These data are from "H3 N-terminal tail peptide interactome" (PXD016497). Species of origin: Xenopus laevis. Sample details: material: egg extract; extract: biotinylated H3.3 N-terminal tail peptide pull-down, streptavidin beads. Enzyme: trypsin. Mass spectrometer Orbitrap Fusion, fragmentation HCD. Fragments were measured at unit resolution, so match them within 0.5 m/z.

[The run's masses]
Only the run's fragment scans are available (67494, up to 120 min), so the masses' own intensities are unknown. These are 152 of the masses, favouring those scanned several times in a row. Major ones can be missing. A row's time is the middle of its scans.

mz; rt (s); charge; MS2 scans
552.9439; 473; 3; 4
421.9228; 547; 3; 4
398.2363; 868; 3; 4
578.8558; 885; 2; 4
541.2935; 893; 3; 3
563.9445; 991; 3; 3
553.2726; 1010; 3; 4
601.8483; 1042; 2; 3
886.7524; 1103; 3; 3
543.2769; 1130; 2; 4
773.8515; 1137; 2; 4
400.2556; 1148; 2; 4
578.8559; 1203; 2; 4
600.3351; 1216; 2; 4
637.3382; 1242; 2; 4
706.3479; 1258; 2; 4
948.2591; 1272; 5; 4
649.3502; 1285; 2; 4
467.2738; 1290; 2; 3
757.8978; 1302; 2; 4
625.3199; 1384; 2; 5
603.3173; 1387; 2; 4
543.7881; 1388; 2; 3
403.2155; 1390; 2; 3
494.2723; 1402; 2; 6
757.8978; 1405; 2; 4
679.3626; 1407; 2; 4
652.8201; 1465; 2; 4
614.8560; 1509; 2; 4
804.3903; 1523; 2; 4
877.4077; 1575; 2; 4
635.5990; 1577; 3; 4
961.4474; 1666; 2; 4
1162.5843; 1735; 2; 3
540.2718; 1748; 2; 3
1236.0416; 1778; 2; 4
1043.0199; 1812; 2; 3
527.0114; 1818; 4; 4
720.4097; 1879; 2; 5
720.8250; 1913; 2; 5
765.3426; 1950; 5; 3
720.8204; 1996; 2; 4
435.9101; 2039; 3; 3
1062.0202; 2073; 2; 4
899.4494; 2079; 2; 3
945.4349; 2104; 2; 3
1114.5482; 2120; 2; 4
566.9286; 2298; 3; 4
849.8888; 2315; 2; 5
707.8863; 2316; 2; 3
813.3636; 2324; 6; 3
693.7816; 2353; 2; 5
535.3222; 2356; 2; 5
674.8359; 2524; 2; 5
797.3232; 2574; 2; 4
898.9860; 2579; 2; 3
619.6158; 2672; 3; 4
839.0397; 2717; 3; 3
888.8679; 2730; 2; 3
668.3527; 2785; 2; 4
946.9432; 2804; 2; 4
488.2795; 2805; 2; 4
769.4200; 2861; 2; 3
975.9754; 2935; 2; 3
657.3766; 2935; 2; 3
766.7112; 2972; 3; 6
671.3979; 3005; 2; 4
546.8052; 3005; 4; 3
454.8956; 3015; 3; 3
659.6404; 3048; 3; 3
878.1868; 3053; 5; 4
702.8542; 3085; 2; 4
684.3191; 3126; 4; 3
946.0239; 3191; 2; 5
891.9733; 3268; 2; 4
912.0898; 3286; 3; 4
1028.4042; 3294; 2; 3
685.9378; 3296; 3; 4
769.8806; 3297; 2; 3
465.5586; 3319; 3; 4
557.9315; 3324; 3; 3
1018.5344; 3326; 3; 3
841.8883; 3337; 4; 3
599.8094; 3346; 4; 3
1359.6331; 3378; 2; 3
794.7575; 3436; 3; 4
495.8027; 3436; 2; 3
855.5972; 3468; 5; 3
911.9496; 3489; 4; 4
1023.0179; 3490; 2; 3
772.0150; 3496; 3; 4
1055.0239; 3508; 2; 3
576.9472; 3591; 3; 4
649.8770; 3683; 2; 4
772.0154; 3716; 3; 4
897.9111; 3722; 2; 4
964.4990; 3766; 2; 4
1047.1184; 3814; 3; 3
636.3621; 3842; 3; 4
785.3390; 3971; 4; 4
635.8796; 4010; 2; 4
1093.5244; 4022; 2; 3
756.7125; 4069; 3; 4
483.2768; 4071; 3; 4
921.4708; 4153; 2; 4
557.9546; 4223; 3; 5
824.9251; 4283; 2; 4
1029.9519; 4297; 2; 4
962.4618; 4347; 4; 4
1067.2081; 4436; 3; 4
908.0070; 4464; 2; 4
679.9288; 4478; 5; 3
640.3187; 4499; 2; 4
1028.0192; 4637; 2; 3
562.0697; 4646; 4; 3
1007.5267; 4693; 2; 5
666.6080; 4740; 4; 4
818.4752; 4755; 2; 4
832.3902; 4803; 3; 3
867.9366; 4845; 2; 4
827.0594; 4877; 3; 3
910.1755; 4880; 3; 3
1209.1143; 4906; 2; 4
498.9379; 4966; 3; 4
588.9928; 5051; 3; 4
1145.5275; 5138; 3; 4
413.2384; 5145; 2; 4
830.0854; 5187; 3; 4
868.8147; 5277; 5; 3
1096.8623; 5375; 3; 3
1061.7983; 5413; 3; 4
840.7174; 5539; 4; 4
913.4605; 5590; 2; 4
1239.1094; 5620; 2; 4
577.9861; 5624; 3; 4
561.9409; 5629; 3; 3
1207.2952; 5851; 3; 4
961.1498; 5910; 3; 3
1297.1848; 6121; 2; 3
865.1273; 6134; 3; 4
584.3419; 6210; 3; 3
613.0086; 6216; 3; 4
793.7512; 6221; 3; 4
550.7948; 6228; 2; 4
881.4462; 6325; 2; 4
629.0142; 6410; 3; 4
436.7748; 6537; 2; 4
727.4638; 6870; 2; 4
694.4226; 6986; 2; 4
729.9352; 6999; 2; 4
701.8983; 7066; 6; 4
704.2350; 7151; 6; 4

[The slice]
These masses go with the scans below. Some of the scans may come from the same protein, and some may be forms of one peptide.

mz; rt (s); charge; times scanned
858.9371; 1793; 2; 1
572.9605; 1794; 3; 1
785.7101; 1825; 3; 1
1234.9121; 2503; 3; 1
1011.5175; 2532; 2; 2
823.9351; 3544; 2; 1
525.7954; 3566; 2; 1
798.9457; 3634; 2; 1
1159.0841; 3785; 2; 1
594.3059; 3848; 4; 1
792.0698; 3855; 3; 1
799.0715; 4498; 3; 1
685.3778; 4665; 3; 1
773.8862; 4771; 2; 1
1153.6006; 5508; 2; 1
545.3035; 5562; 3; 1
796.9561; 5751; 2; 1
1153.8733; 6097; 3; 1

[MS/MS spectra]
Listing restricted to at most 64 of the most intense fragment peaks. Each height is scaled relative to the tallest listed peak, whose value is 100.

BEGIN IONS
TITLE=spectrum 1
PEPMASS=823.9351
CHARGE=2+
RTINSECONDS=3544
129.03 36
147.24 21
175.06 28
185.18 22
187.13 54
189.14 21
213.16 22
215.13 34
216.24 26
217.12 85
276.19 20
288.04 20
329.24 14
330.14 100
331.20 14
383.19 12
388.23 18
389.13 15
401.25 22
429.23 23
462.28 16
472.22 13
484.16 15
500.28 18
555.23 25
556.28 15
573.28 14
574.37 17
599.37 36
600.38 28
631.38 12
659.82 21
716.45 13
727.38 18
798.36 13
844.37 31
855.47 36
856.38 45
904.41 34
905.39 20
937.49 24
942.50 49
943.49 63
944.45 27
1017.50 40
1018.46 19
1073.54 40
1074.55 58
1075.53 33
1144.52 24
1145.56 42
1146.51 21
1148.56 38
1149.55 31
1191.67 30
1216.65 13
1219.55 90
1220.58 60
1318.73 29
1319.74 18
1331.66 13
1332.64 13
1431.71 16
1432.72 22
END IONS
Match: TLTDAAMSGAQPLITR with an M+1 precursor (prob. 0.99)
Protein: Perilipin (plin3.S, Q6DE12)
Interpreted peaks: 175.06 [y1 +R], 276.19 [y2 +T], 599.37 [y5 +PLI], 727.38 [y6 +Q], 798.36 [y7 +A], 855.47 [y8 +G], 942.50 [y9 +S], 472.22 [y9^2], 1073.54 [y10 +M], 1431.71 [y14], 716.45 [y14^2], 215.13 [b2 +TL], 573.28 [b6], 484.16 [b5-H2O], 555.23 [b6-H2O], 187.13 [a2], 288.04 [a3], 1144.52 [b12 or y11]

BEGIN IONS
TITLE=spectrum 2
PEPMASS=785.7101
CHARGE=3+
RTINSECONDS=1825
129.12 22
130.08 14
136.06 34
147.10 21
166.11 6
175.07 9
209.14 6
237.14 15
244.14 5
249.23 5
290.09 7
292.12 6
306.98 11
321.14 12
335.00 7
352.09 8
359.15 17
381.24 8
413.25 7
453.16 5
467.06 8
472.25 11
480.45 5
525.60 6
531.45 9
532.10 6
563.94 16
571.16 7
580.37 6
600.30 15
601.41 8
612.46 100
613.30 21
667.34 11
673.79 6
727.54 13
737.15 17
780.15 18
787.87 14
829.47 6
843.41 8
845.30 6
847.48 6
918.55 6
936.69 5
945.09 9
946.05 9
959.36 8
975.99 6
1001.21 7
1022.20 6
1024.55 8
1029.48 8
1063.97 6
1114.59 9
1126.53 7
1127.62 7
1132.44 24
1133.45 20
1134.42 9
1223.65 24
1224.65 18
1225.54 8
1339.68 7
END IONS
Match: SSYQSIDHVDPPADQDKLPSR (prob. 0.99)
Protein: Angiotensin 2 receptor associated protein L homeolog (agtrap.L, Q4V7T6)
Interpreted peaks: 359.15 [y3 +PSR], 472.25 [y4 +L], 237.14 [y4^2], 600.30 [y5 +K], 843.41 [y7 +QD], 1029.48 [y9 +AD], 1126.53 [y10 +P], 563.94 [y10^2], 1223.65 [y11 +P], 612.46 [y11^2], 787.87 [y14^2 +HVD], 845.30 [y15^2 +D], 1132.44 [b10], 244.14 [y2-H2O], 147.10 [a2], 175.07 [y1 or b2], 136.06 [immonium Y], 601.41 [y5 M+1], 1133.45 [b10 M+1], 1224.65 [y11 M+1]

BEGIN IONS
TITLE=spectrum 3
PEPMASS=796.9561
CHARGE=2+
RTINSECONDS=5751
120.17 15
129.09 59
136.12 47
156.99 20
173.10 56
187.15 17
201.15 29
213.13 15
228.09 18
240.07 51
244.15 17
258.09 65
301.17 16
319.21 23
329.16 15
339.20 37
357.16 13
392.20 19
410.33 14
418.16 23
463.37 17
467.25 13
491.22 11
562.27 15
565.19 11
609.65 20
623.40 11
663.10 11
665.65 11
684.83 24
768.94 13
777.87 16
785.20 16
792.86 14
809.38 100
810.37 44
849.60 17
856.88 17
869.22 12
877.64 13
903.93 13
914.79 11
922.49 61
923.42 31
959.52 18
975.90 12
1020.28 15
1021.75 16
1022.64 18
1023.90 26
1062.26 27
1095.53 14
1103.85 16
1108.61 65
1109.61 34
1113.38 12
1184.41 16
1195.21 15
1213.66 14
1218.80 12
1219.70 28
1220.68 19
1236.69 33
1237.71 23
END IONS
Match: GVTVQSVLPFFVATK (prob. 0.99)
Protein: Very-long-chain 3-oxoacyl-CoA reductase-B (hsd17b12-b, Q8AVY8)
Interpreted peaks: 319.21 [y3 +ATK], 418.16 [y4 +V], 565.19 [y5 +F], 809.38 [y7 +PF], 922.49 [y8 +L], 1108.61 [y10 +SV], 1236.69 [y11 +Q], 156.99 [b2 +GV], 258.09 [b3 +T], 357.16 [b4 +V], 301.17 [y3-H2O], 240.07 [b3-H2O], 339.20 [b4-H2O], 467.25 [b5-H2O], 129.09 [a2], 329.16 [a4], 120.17 [immonium F], 810.37 [y7 M+1], 923.42 [y8 M+1], 1109.61 [y10 M+1], 1237.71 [y11 M+1]

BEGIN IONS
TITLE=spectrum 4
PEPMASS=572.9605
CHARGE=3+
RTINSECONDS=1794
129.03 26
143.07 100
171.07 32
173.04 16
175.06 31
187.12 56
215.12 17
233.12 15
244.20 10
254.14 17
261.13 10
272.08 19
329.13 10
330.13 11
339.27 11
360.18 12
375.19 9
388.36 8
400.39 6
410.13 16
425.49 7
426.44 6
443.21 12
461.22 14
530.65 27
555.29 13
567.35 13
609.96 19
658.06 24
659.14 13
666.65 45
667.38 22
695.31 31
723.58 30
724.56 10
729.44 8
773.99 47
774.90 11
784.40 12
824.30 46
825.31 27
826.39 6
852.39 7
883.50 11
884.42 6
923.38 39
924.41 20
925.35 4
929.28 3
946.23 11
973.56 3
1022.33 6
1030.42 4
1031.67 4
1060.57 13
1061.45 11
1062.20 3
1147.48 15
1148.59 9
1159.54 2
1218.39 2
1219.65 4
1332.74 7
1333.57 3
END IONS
Match: GITINASHVEYATANR (prob. 0.99)
Protein: Elongation factor Tu (LOC108704215, A0A8J1LYE7)
Interpreted peaks: 175.06 [y1 +R], 360.18 [y3 +AN], 461.22 [y4 +T], 695.31 [y6 +YA], 824.30 [y7 +E], 923.38 [y8 +V], 1060.57 [y9 +H], 530.65 [y9^2], 1147.48 [y10 +S], 1218.39 [y11 +A], 609.96 [y11^2], 1332.74 [y12 +N], 666.65 [y12^2], 723.58 [y13^2 +I], 773.99 [y14^2 +T], 171.07 [b2 +GI], 272.08 [b3 +T], 329.13 [b7^2], 1022.33 [b10 +HVE], 443.21 [y4-H2O], 254.14 [b3-H2O], 143.07 [a2], 244.20 [a3], 825.31 [y7 M+1], 924.41 [y8 M+1], 1061.45 [y9 M+1], 1148.59 [y10 M+1], 1333.57 [y12 M+1]

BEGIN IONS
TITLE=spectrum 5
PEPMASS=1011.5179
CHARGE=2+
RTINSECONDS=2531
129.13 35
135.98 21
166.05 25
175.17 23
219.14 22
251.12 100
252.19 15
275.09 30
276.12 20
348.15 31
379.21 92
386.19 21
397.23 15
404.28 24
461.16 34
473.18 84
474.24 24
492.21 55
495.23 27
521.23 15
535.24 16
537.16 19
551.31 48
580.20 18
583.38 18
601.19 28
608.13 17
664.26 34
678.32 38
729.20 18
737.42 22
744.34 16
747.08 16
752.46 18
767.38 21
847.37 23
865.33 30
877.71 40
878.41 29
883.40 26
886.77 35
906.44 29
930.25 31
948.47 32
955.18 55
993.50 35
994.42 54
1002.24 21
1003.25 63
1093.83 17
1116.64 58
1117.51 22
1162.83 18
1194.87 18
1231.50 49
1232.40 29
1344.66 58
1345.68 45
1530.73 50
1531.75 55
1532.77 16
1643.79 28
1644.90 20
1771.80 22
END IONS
Match: LHQLWLDWNSKQPNSR (prob. 0.99)
Protein: Perilipin (plin3.S, Q6DE12)
Interpreted peaks: 175.17 [y1 +R], 473.18 [y4 +PNS], 601.19 [y5 +Q], 930.25 [y8 +NSK], 1116.64 [y9 +W], 1231.50 [y10 +D], 1344.66 [y11 +L], 1530.73 [y12 +W], 1643.79 [y13 +L], 1771.80 [y14 +Q], 886.77 [y14^2], 955.18 [y15^2 +H], 251.12 [b2 +LH], 379.21 [b3 +Q], 492.21 [b4 +L], 678.32 [b5 +W], 906.44 [b7 +LD], 1531.75 [b12-H2O], 878.41 [a7], 1002.24 [precursor-H2O^2], 1117.51 [y9 M+1], 1232.40 [y10 M+1], 1345.68 [y11 M+1], 1644.90 [y13 M+1]

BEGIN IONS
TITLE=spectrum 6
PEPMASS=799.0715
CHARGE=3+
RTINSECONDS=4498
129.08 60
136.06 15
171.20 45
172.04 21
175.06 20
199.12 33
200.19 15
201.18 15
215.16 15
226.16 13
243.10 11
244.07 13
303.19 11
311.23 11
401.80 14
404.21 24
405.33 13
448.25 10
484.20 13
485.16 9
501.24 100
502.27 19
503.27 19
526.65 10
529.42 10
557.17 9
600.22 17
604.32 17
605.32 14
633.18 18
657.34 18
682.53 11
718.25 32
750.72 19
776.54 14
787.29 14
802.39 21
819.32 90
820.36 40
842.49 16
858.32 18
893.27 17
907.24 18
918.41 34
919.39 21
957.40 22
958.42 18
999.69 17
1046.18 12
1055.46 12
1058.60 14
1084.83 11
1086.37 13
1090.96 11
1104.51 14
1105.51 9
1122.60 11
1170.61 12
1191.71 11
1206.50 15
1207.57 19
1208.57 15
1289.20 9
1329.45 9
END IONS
Match: VVSDTKDLVTGACDAVTNTVTGAR with an M+2 precursor (prob. 0.99)
Protein: Perilipin (plin3.S, Q6DE12)
Interpreted peaks: 175.06 [y1 +R], 303.19 [y3 +GA], 404.21 [y4 +T], 503.27 [y5 +V], 604.32 [y6 +T], 718.25 [y7 +N], 819.32 [y8 +T], 918.41 [y9 +V], 1104.51 [y11 +DA], 1207.57 [y12 +C], 199.12 [b2 +VV], 858.32 [b8], 957.40 [b9 +V], 1058.60 [b10 +T], 1046.18 [b21^2], 802.39 [y8-NH3], 484.20 [b5-H2O], 171.20 [a2], 820.36 [y8 M+1], 919.39 [y9 M+1], 1105.51 [y11 M+1], 1208.57 [y12 M+1]

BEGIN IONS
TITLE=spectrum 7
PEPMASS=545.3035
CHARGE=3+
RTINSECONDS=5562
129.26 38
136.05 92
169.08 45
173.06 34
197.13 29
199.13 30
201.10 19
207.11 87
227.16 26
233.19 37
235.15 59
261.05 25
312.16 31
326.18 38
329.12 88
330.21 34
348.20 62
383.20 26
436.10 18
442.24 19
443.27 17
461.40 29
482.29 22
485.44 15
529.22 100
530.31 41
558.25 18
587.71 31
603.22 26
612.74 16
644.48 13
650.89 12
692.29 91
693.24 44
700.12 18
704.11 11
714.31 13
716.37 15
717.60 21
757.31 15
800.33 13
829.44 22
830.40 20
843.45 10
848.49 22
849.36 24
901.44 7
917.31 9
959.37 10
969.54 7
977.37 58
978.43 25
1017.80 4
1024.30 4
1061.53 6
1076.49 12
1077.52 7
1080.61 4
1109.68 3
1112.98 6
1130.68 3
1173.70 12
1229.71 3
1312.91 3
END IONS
Match: SFLLPVEGVYSIPGR (prob. 0.99)
Protein: Elongation factor Tu (LOC108704215, A0A8J1LYE7)
Interpreted peaks: 329.12 [y3 +PGR], 442.24 [y4 +I], 529.22 [y5 +S], 692.29 [y6 +Y], 848.49 [y8 +GV], 977.37 [y9 +E], 1076.49 [y10 +V], 1173.70 [y11 +P], 235.15 [b2 +SF], 348.20 [b3 +L], 461.40 [b4 +L], 558.25 [b5 +P], 843.45 [b8 +VEG], 207.11 [a2], 587.71 [y11^2 or b11-H2O^2], 136.05 [immonium Y], 530.31 [y5 M+1], 693.24 [y6 M+1], 978.43 [y9 M+1], 1077.52 [y10 M+1]

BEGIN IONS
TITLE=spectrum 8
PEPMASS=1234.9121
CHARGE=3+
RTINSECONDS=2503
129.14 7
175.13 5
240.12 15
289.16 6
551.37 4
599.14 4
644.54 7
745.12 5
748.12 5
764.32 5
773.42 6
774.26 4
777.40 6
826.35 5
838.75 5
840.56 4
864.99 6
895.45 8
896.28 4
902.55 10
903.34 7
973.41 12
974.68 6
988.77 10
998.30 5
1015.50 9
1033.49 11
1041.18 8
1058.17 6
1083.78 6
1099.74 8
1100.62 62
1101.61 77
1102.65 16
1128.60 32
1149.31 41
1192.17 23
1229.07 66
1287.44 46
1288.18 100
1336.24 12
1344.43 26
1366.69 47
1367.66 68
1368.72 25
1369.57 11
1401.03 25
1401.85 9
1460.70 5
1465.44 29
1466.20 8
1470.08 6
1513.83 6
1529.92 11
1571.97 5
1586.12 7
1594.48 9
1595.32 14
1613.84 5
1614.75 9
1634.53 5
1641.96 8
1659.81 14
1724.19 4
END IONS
Match: KEKEEEELLPESERPEMLSEQ[Deamidated]EHMSISGSSAR (prob. 0.60); alternatively KEKEEEELLPESERPEMLSEQEHMSISGSSAR with an M+1 precursor (prob. 0.05)
Protein: Poly(U)-binding-splicing factor PUF60 isoform X1 (puf60.L, A0A8J0VKP7), if the peptide is right
Interpreted peaks, taking the likeliest candidate: 175.13 [y1 +R], 764.32 [y8], 895.45 [y9 +M], 988.77 [y18^2], 1288.18 [y23^2], 1344.43 [y24^2 +L], 1401.03 [y25^2 +L], 1465.44 [y26^2 +E], 1529.92 [y27^2 +E], 1594.48 [y28^2 +E], 1149.31 [y30^3 +KE], 1192.17 [y31^3 +E], 644.54 [b5], 773.42 [b6 +E], 902.55 [b7 +E], 1015.50 [b8 +L], 1128.60 [b9 +L], 1336.24 [b22^2], 1470.08 [b24^2 +HM], 1513.83 [b25^2 +S], 1613.84 [b27^2 +IS], 1641.96 [b28^2 +G], 240.12 [b2-H2O], 1033.49 [b17-H2O^2], 1100.62 [a9 or y29-H2O^3], 1229.07 [precursor-H2O^3], 896.28 [y9 M+1]

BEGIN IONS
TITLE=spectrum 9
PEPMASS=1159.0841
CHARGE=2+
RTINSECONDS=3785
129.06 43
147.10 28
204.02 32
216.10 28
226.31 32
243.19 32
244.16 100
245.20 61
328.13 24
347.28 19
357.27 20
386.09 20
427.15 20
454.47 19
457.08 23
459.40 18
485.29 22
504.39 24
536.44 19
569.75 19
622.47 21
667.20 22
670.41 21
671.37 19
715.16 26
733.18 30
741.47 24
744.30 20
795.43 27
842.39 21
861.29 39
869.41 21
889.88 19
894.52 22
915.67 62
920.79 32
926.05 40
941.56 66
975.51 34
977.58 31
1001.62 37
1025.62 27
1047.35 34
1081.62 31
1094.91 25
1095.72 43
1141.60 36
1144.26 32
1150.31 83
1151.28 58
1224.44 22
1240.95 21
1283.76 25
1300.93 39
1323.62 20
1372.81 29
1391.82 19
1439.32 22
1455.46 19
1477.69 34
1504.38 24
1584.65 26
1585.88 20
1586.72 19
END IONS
Match: QSTWETPDDLKTPTEQLLSK (prob. 0.90)
Protein: Pre-mRNA-processing factor 40 homolog A (prpf40a.S, A0A974H183)
Interpreted peaks: 147.10 [y1 +K], 347.28 [y3 +LS], 915.67 [y8], 1372.81 [y12], 744.30 [y13^2 +D], 1584.65 [y14 +P], 1094.91 [y19^2], 216.10 [b2 +QS], 733.18 [b6], 129.06 [y1-H2O], 485.29 [b4-H2O], 715.16 [b6-H2O], 1150.31 [precursor-H2O^2]

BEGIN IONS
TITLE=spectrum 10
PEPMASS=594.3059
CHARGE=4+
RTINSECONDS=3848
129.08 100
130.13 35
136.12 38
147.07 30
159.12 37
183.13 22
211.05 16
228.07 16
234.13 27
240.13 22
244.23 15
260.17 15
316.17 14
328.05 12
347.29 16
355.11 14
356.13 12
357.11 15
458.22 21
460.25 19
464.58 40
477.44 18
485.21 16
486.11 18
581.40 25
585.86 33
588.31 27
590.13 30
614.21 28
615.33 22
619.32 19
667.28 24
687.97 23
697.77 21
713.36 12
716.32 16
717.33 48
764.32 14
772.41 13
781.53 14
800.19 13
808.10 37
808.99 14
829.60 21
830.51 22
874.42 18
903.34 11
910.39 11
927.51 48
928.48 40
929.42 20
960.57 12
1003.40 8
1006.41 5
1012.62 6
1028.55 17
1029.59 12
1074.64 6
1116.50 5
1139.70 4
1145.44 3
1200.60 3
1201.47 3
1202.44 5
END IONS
Match: QSTWEKPDDMKTPIEQLLSK (prob. 0.99)
Protein: a variant or close relative of Pre-mRNA-processing factor 40 homolog A (prpf40a.S, A0A974H183)
Interpreted peaks: 147.07 [y1 +K], 234.13 [y2 +S], 347.29 [y3 +L], 460.25 [y4 +L], 588.31 [y5 +Q], 717.33 [y6 +E], 830.51 [y7 +I], 927.51 [y8 +P], 464.58 [y8^2], 1028.55 [y9 +T], 808.10 [y14^2], 829.60 [b14^2], 129.08 [y1-H2O], 1139.70 [y10-NH3], 485.21 [b4-H2O], 614.21 [b5-H2O], 1200.60 [b10-H2O], 764.32 [b13-NH3^2 or b13-H2O^2], 590.13 [precursor-H2O^4], 159.12 [immonium W]

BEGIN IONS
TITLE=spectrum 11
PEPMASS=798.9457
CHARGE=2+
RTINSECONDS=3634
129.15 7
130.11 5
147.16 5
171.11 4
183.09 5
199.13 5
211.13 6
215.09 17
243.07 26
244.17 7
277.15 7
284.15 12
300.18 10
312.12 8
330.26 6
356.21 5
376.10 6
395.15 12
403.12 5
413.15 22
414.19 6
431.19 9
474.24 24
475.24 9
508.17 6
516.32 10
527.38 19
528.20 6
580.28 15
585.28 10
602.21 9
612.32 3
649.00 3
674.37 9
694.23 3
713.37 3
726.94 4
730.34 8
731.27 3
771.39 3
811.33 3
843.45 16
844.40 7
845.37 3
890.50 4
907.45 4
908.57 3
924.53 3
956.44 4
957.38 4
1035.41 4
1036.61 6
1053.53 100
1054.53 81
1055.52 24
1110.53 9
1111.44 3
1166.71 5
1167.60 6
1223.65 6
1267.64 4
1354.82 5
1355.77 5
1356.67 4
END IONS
Match: LESTLPILQQPTEK (prob. 0.99)
Protein: Perilipin (plin3.S, Q6DE12)
Interpreted peaks: 147.16 [y1 +K], 474.24 [y4 +PTE], 602.21 [y5 +Q], 730.34 [y6 +Q], 843.45 [y7 +L], 956.44 [y8 +I], 1053.53 [y9 +P], 527.38 [y9^2], 1166.71 [y10 +L], 1267.64 [y11 +T], 1354.82 [y12 +S], 243.07 [b2 +LE], 330.26 [b3 +S], 431.19 [b4 +T], 129.15 [y1-H2O], 585.28 [y5-NH3], 713.37 [y6-NH3], 1036.61 [y9-NH3], 312.12 [b3-H2O], 413.15 [b4-H2O], 215.09 [a2], 403.12 [a4], 516.32 [a5], 475.24 [y4 M+1], 731.27 [y6 M+1], 844.40 [y7 M+1], 1054.53 [y9 M+1], 1355.77 [y12 M+1]

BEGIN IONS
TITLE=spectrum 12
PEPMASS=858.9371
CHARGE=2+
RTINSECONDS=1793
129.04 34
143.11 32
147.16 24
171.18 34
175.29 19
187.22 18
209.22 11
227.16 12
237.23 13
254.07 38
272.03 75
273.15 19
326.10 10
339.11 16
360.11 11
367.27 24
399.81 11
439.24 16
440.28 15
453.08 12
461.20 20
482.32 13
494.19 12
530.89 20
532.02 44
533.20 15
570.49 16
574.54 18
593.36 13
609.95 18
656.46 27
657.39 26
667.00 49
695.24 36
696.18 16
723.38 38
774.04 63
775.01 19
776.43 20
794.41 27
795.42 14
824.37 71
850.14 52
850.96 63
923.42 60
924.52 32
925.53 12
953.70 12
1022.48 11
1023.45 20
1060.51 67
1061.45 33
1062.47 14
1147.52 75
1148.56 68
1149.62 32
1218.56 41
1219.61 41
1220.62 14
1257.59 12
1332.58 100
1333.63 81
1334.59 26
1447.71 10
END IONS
The same neutral mass as scan 4, in a different charge state and at about the same time. Recurring here: that scan's y9^2, y10, y11, y11^2, y12, y12^2, y13^2 and y14^2.
Match: GITINASHVEYATANR (prob. 0.99)
Protein: Elongation factor Tu (LOC108704215, A0A8J1LYE7)
Interpreted peaks: 175.29 [y1 +R], 360.11 [y3 +AN], 461.20 [y4 +T], 695.24 [y6 +YA], 824.37 [y7 +E], 923.42 [y8 +V], 1060.51 [y9 +H], 530.89 [y9^2], 1147.52 [y10 +S], 574.54 [y10^2], 1218.56 [y11 +A], 609.95 [y11^2], 1332.58 [y12 +N], 667.00 [y12^2], 723.38 [y13^2 +I], 774.04 [y14^2 +T], 171.18 [b2 +GI], 272.03 [b3 +T], 794.41 [b8], 1022.48 [b10 +VE], 593.36 [b11^2 +Y], 254.07 [b3-H2O], 367.27 [b4-H2O], 482.32 [b5-NH3], 776.43 [b8-H2O], 143.11 [a2], 850.14 [precursor-H2O^2], 696.18 [y6 M+1], 795.42 [b8 M+1], 924.52 [y8 M+1], 1061.45 [y9 M+1], 1148.56 [y10 M+1], 1333.63 [y12 M+1]

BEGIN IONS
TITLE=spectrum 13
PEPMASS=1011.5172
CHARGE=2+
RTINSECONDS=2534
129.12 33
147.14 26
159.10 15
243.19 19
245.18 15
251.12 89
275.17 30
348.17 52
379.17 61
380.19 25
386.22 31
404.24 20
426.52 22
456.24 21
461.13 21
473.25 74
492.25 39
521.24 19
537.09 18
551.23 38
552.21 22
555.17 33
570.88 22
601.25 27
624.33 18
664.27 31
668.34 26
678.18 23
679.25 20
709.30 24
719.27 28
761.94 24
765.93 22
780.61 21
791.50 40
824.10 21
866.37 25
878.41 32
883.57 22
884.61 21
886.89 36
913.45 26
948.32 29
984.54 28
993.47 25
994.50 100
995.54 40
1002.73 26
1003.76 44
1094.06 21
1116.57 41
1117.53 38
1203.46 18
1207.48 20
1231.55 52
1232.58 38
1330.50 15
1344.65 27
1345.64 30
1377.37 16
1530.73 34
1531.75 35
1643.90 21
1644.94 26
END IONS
Same precursor as scan 5 and at about the same time. Shared peaks include scan 5's y4, y5, y9, y10, y11, y12, y13 and y14^2.
Match: LHQLWLDWNSKQPNSR (prob. 0.99)
Protein: Perilipin (plin3.S, Q6DE12)
Interpreted peaks: 473.25 [y4], 601.25 [y5 +Q], 1116.57 [y9], 1231.55 [y10 +D], 1344.65 [y11 +L], 1530.73 [y12 +W], 765.93 [y12^2], 1643.90 [y13 +L], 886.89 [y14^2 +Q], 251.12 [b2 +LH], 379.17 [b3 +Q], 492.25 [b4 +L], 791.50 [b6 +WL], 824.10 [b13^2], 245.18 [y2-NH3], 456.24 [y4-NH3], 913.45 [y8-NH3], 1002.73 [precursor-H2O^2], 159.10 [immonium W], 1232.58 [y10 M+1], 1531.75 [y12 M+1], 1644.94 [y13 M+1]

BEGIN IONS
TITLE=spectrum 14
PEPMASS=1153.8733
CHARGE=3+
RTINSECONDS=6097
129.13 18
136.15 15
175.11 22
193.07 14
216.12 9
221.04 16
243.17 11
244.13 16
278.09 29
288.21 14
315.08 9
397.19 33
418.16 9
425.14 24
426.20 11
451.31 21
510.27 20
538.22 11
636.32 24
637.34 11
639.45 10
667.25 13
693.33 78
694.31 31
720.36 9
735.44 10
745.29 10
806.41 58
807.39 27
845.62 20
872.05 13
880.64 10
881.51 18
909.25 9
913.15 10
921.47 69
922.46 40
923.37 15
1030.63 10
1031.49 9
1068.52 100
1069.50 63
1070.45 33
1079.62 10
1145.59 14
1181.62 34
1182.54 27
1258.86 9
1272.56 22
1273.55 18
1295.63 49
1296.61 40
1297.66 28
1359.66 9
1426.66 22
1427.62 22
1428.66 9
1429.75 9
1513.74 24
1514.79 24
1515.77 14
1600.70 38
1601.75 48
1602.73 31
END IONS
Match: GYGFIEYDKAQSSQDAVSSMNLFDLGGQYLR (prob. 0.99)
Protein: Poly(U)-binding-splicing factor PUF60 isoform X1 (puf60.L, A0A8J0VKP7)
Interpreted peaks: 175.11 [y1 +R], 288.21 [y2 +L], 451.31 [y3 +Y], 636.32 [y5 +GQ], 693.33 [y6 +G], 806.41 [y7 +L], 921.47 [y8 +D], 1068.52 [y9 +F], 1181.62 [y10 +L], 1295.63 [y11 +N], 1426.66 [y12 +M], 1513.74 [y13 +S], 1600.70 [y14 +S], 221.04 [b2 +GY], 278.09 [b3 +G], 425.14 [b4 +F], 538.22 [b5 +I], 667.25 [b6 +E], 1272.56 [b11], 1359.66 [b12 +S], 845.62 [b15^2 +SQD], 193.07 [a2], 397.19 [a4], 510.27 [a5], 136.15 [immonium Y], 637.34 [y5 M+1], 694.31 [y6 M+1], 807.39 [y7 M+1], 922.46 [y8 M+1], 1069.50 [y9 M+1], 1182.54 [y10 M+1], 1273.55 [b11 M+1], 1296.61 [y11 M+1], 1427.62 [y12 M+1], 1514.79 [y13 M+1]

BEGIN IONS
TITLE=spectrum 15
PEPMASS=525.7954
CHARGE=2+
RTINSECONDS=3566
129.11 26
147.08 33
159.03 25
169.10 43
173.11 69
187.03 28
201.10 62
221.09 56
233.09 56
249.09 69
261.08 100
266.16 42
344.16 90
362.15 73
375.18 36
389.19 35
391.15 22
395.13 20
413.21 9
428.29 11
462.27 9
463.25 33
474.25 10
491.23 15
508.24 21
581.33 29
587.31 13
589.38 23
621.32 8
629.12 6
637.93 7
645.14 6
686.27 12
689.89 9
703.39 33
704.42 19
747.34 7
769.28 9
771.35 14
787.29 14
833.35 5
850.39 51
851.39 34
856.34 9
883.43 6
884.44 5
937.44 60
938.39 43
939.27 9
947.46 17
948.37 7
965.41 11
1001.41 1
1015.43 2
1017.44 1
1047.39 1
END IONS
Match: LSFNSLLEK (prob. 0.99)
Protein: a variant or close relative of Pre-mRNA-processing factor 40 homolog A (prpf40a.S, A0A974H183)
Interpreted peaks: 147.08 [y1 +K], 389.19 [y3 +LE], 589.38 [y5 +SL], 703.39 [y6 +N], 850.39 [y7 +F], 937.44 [y8 +S], 201.10 [b2 +LS], 462.27 [b4 +FN], 129.11 [y1-H2O], 686.27 [y6-NH3], 833.35 [y7-NH3], 173.11 [a2], 747.34 [a7], 704.42 [y6 M+1], 851.39 [y7 M+1], 938.39 [y8 M+1]

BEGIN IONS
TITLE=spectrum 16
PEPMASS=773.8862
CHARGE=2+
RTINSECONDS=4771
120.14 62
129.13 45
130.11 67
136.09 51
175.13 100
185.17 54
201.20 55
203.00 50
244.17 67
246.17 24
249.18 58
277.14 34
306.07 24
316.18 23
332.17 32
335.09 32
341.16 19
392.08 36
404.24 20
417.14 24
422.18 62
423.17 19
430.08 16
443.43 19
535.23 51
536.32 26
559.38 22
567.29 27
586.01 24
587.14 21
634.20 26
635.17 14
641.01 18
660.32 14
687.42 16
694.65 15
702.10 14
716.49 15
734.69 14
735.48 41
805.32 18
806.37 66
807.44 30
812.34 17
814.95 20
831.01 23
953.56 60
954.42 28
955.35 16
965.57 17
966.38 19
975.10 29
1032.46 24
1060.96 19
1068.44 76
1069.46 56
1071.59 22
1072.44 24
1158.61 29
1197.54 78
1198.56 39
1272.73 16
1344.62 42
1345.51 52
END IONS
Match: TTFEDFATVISSTK (prob. 0.99)
Protein: Pre-mRNA-processing factor 40 homolog A (prpf40a.S, A0A974H183)
Interpreted peaks: 335.09 [y3 +STK], 422.18 [y4 +S], 535.23 [y5 +I], 634.20 [y6 +V], 735.48 [y7 +T], 806.37 [y8 +A], 953.56 [y9 +F], 1068.44 [y10 +D], 1197.54 [y11 +E], 1344.62 [y12 +F], 203.00 [b2 +TT], 812.34 [b7], 129.13 [y1-H2O], 332.17 [b3-H2O], 175.13 [a2], 120.14 [immonium F], 423.17 [y4 M+1], 635.17 [y6 M+1], 807.44 [y8 M+1], 954.42 [y9 M+1], 1069.46 [y10 M+1], 1198.56 [y11 M+1]

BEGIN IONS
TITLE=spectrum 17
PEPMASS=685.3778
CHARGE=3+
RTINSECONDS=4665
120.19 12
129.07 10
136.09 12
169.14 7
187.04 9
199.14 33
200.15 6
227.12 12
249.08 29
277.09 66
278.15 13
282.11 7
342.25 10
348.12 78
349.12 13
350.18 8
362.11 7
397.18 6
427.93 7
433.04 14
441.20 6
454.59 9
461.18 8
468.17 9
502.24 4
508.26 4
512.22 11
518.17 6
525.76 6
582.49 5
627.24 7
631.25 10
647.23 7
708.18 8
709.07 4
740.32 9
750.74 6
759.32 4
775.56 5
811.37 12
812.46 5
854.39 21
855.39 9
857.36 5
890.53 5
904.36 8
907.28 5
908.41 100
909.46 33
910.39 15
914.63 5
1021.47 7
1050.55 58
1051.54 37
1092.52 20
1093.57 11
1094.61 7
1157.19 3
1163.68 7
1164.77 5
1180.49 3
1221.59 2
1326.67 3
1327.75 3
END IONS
Match: LLDAVDTYIPVPPRELDK (prob. 0.99)
Protein: Elongation factor Tu (LOC108704215, A0A8J1LYE7)
Interpreted peaks: 854.39 [y7], 427.93 [y7^2], 1050.55 [y9 +PV], 525.76 [y9^2], 1163.68 [y10 +I], 582.49 [y10^2], 1326.67 [y11 +Y], 914.63 [y16^2], 227.12 [b2 +LL], 342.25 [b3 +D], 512.22 [b5 +AV], 627.24 [b6 +D], 129.07 [y1-H2O], 740.32 [y6-NH3], 199.14 [a2], 136.09 [immonium Y], 855.39 [y7 M+1], 1051.54 [y9 M+1], 1164.77 [y10 M+1], 1327.75 [y11 M+1]

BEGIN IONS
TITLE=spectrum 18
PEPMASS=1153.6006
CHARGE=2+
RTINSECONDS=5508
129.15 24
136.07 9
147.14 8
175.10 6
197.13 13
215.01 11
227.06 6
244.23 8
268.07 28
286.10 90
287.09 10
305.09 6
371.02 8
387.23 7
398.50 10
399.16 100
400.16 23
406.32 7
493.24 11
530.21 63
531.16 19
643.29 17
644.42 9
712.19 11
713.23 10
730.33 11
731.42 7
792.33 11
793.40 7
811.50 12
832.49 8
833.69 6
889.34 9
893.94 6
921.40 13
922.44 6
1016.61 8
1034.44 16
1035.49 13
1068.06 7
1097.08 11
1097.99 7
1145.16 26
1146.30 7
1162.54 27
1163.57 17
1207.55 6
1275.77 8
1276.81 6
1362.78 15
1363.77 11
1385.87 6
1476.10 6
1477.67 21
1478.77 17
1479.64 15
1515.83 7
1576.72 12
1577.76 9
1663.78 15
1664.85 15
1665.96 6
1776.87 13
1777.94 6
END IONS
Match: [Acetyl]-ATAIMLSVDSIKLENGQSTSAK (prob. 0.99)
Protein: Poly(U)-binding-splicing factor PUF60 isoform X1 (puf60.L, A0A8J0VKP7)
Interpreted peaks: 147.14 [y1 +K], 305.09 [y3 +SA], 406.32 [y4 +T], 493.24 [y5 +S], 792.33 [y8 +NGQ], 921.40 [y9 +E], 1034.44 [y10 +L], 1162.54 [y11 +K], 1275.77 [y12 +I], 1362.78 [y13 +S], 1477.67 [y14 +D], 1576.72 [y15 +V], 1663.78 [y16 +S], 832.49 [y16^2], 1776.87 [y17 +L], 1097.08 [y21^2], 215.01 [b2 +[Acetyl]-AT], 286.10 [b3 +A], 399.16 [b4 +I], 530.21 [b5 +M], 643.29 [b6 +L], 730.33 [b7 +S], 1385.87 [b13], 197.13 [b2-H2O], 268.07 [b3-H2O], 712.19 [b7-H2O], 811.50 [b8-H2O], 400.16 [b4 M+1], 531.16 [b5 M+1], 644.42 [b6 M+1], 793.40 [y8 M+1], 922.44 [y9 M+1], 1035.49 [y10 M+1], 1163.57 [y11 M+1], 1276.81 [y12 M+1], 1363.77 [y13 M+1], 1478.77 [y14 M+1], 1577.76 [y15 M+1], 1664.85 [y16 M+1], 1777.94 [y17 M+1]

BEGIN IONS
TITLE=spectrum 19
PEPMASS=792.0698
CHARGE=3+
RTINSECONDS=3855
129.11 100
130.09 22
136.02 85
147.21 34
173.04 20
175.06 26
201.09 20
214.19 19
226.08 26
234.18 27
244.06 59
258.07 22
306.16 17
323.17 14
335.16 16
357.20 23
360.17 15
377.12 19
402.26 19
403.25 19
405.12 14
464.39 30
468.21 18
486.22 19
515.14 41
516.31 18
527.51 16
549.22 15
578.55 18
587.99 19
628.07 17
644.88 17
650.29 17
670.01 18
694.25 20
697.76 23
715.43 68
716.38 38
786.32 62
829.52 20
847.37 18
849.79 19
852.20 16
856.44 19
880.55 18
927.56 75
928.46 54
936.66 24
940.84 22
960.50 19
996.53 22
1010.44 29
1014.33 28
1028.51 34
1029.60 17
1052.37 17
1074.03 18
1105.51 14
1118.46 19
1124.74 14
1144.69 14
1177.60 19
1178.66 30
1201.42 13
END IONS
Same neutral mass as scan 10, in a different charge state and at about the same time. The peaks in common include scan 10's y1, y2, y8, y8^2 and y9.
Match: QSTWEKPDDMKTPIEQLLSK (prob. 0.99)
Protein: a variant or close relative of Pre-mRNA-processing factor 40 homolog A (prpf40a.S, A0A974H183)
Interpreted peaks: 147.21 [y1 +K], 234.18 [y2 +S], 927.56 [y8], 464.39 [y8^2], 1028.51 [y9 +T], 515.14 [y9^2], 936.66 [y16^2], 129.11 [y1-H2O], 486.22 [b4-NH3], 715.43 [b12-H2O^2], 829.52 [b14^2 or a7], 786.32 [precursor-H2O^3], 928.46 [y8 M+1]

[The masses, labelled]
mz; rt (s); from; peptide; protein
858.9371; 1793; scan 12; GITINASHVEYATANR; Elongation factor Tu (A0A8J1LYE7)
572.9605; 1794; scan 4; GITINASHVEYATANR; Elongation factor Tu (A0A8J1LYE7)
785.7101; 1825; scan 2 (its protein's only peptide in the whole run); SSYQSIDHVDPPADQDKLPSR; agtrap.L (rests on one peptide)
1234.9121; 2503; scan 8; KEKEEEELLPESERPEMLSEQ[Deamidated]EHMSISGSSAR (uncertain); puf60.L, if the peptide is right
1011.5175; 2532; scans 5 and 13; LHQLWLDWNSKQPNSR; plin3.S
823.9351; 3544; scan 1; TLTDAAMSGAQPLITR with an M+1 precursor; plin3.S
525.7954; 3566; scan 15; LSFNSLLEK; a variant or close relative of prpf40a.S
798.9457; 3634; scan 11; LESTLPILQQPTEK; plin3.S
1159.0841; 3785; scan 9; QSTWETPDDLKTPTEQLLSK; prpf40a.S
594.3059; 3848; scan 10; QSTWEKPDDMKTPIEQLLSK; a variant or close relative of prpf40a.S
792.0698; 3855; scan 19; QSTWEKPDDMKTPIEQLLSK; a variant or close relative of prpf40a.S
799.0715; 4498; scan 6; VVSDTKDLVTGACDAVTNTVTGAR with an M+2 precursor; plin3.S
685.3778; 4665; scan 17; LLDAVDTYIPVPPRELDK; Elongation factor Tu (A0A8J1LYE7)
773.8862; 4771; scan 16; TTFEDFATVISSTK; prpf40a.S
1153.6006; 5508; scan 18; [Acetyl]-ATAIMLSVDSIKLENGQSTSAK; puf60.L
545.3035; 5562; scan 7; SFLLPVEGVYSIPGR; Elongation factor Tu (A0A8J1LYE7)
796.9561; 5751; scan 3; GVTVQSVLPFFVATK; hsd17b12-b
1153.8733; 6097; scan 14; GYGFIEYDKAQSSQDAVSSMNLFDLGGQYLR; puf60.L

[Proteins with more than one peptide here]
- Scans 1, 5, 6, 11 and 13: 4 peptides of Perilipin (plin3.S, Q6DE12). These scans cover residues 63-78, 97-134 and 283-298 of its 425 residues.
- Scans 4, 7, 12 and 17: 3 peptides of Elongation factor Tu (LOC108704215, A0A8J1LYE7). These scans cover residues 105-120 and 239-271 of its 452 residues.
- Scans 9, 10, 15, 16 and 19: 4 peptides of Pre-mRNA-processing factor 40 homolog A (prpf40a.S, A0A974H183) or of its close relatives.
- Scans 14 and 18: 2 peptides of Poly(U)-binding-splicing factor PUF60 isoform X1 (puf60.L, A0A8J0VKP7). These scans cover residues 2-23 and 238-268 of its 529 residues. Scan 8 may belong here too.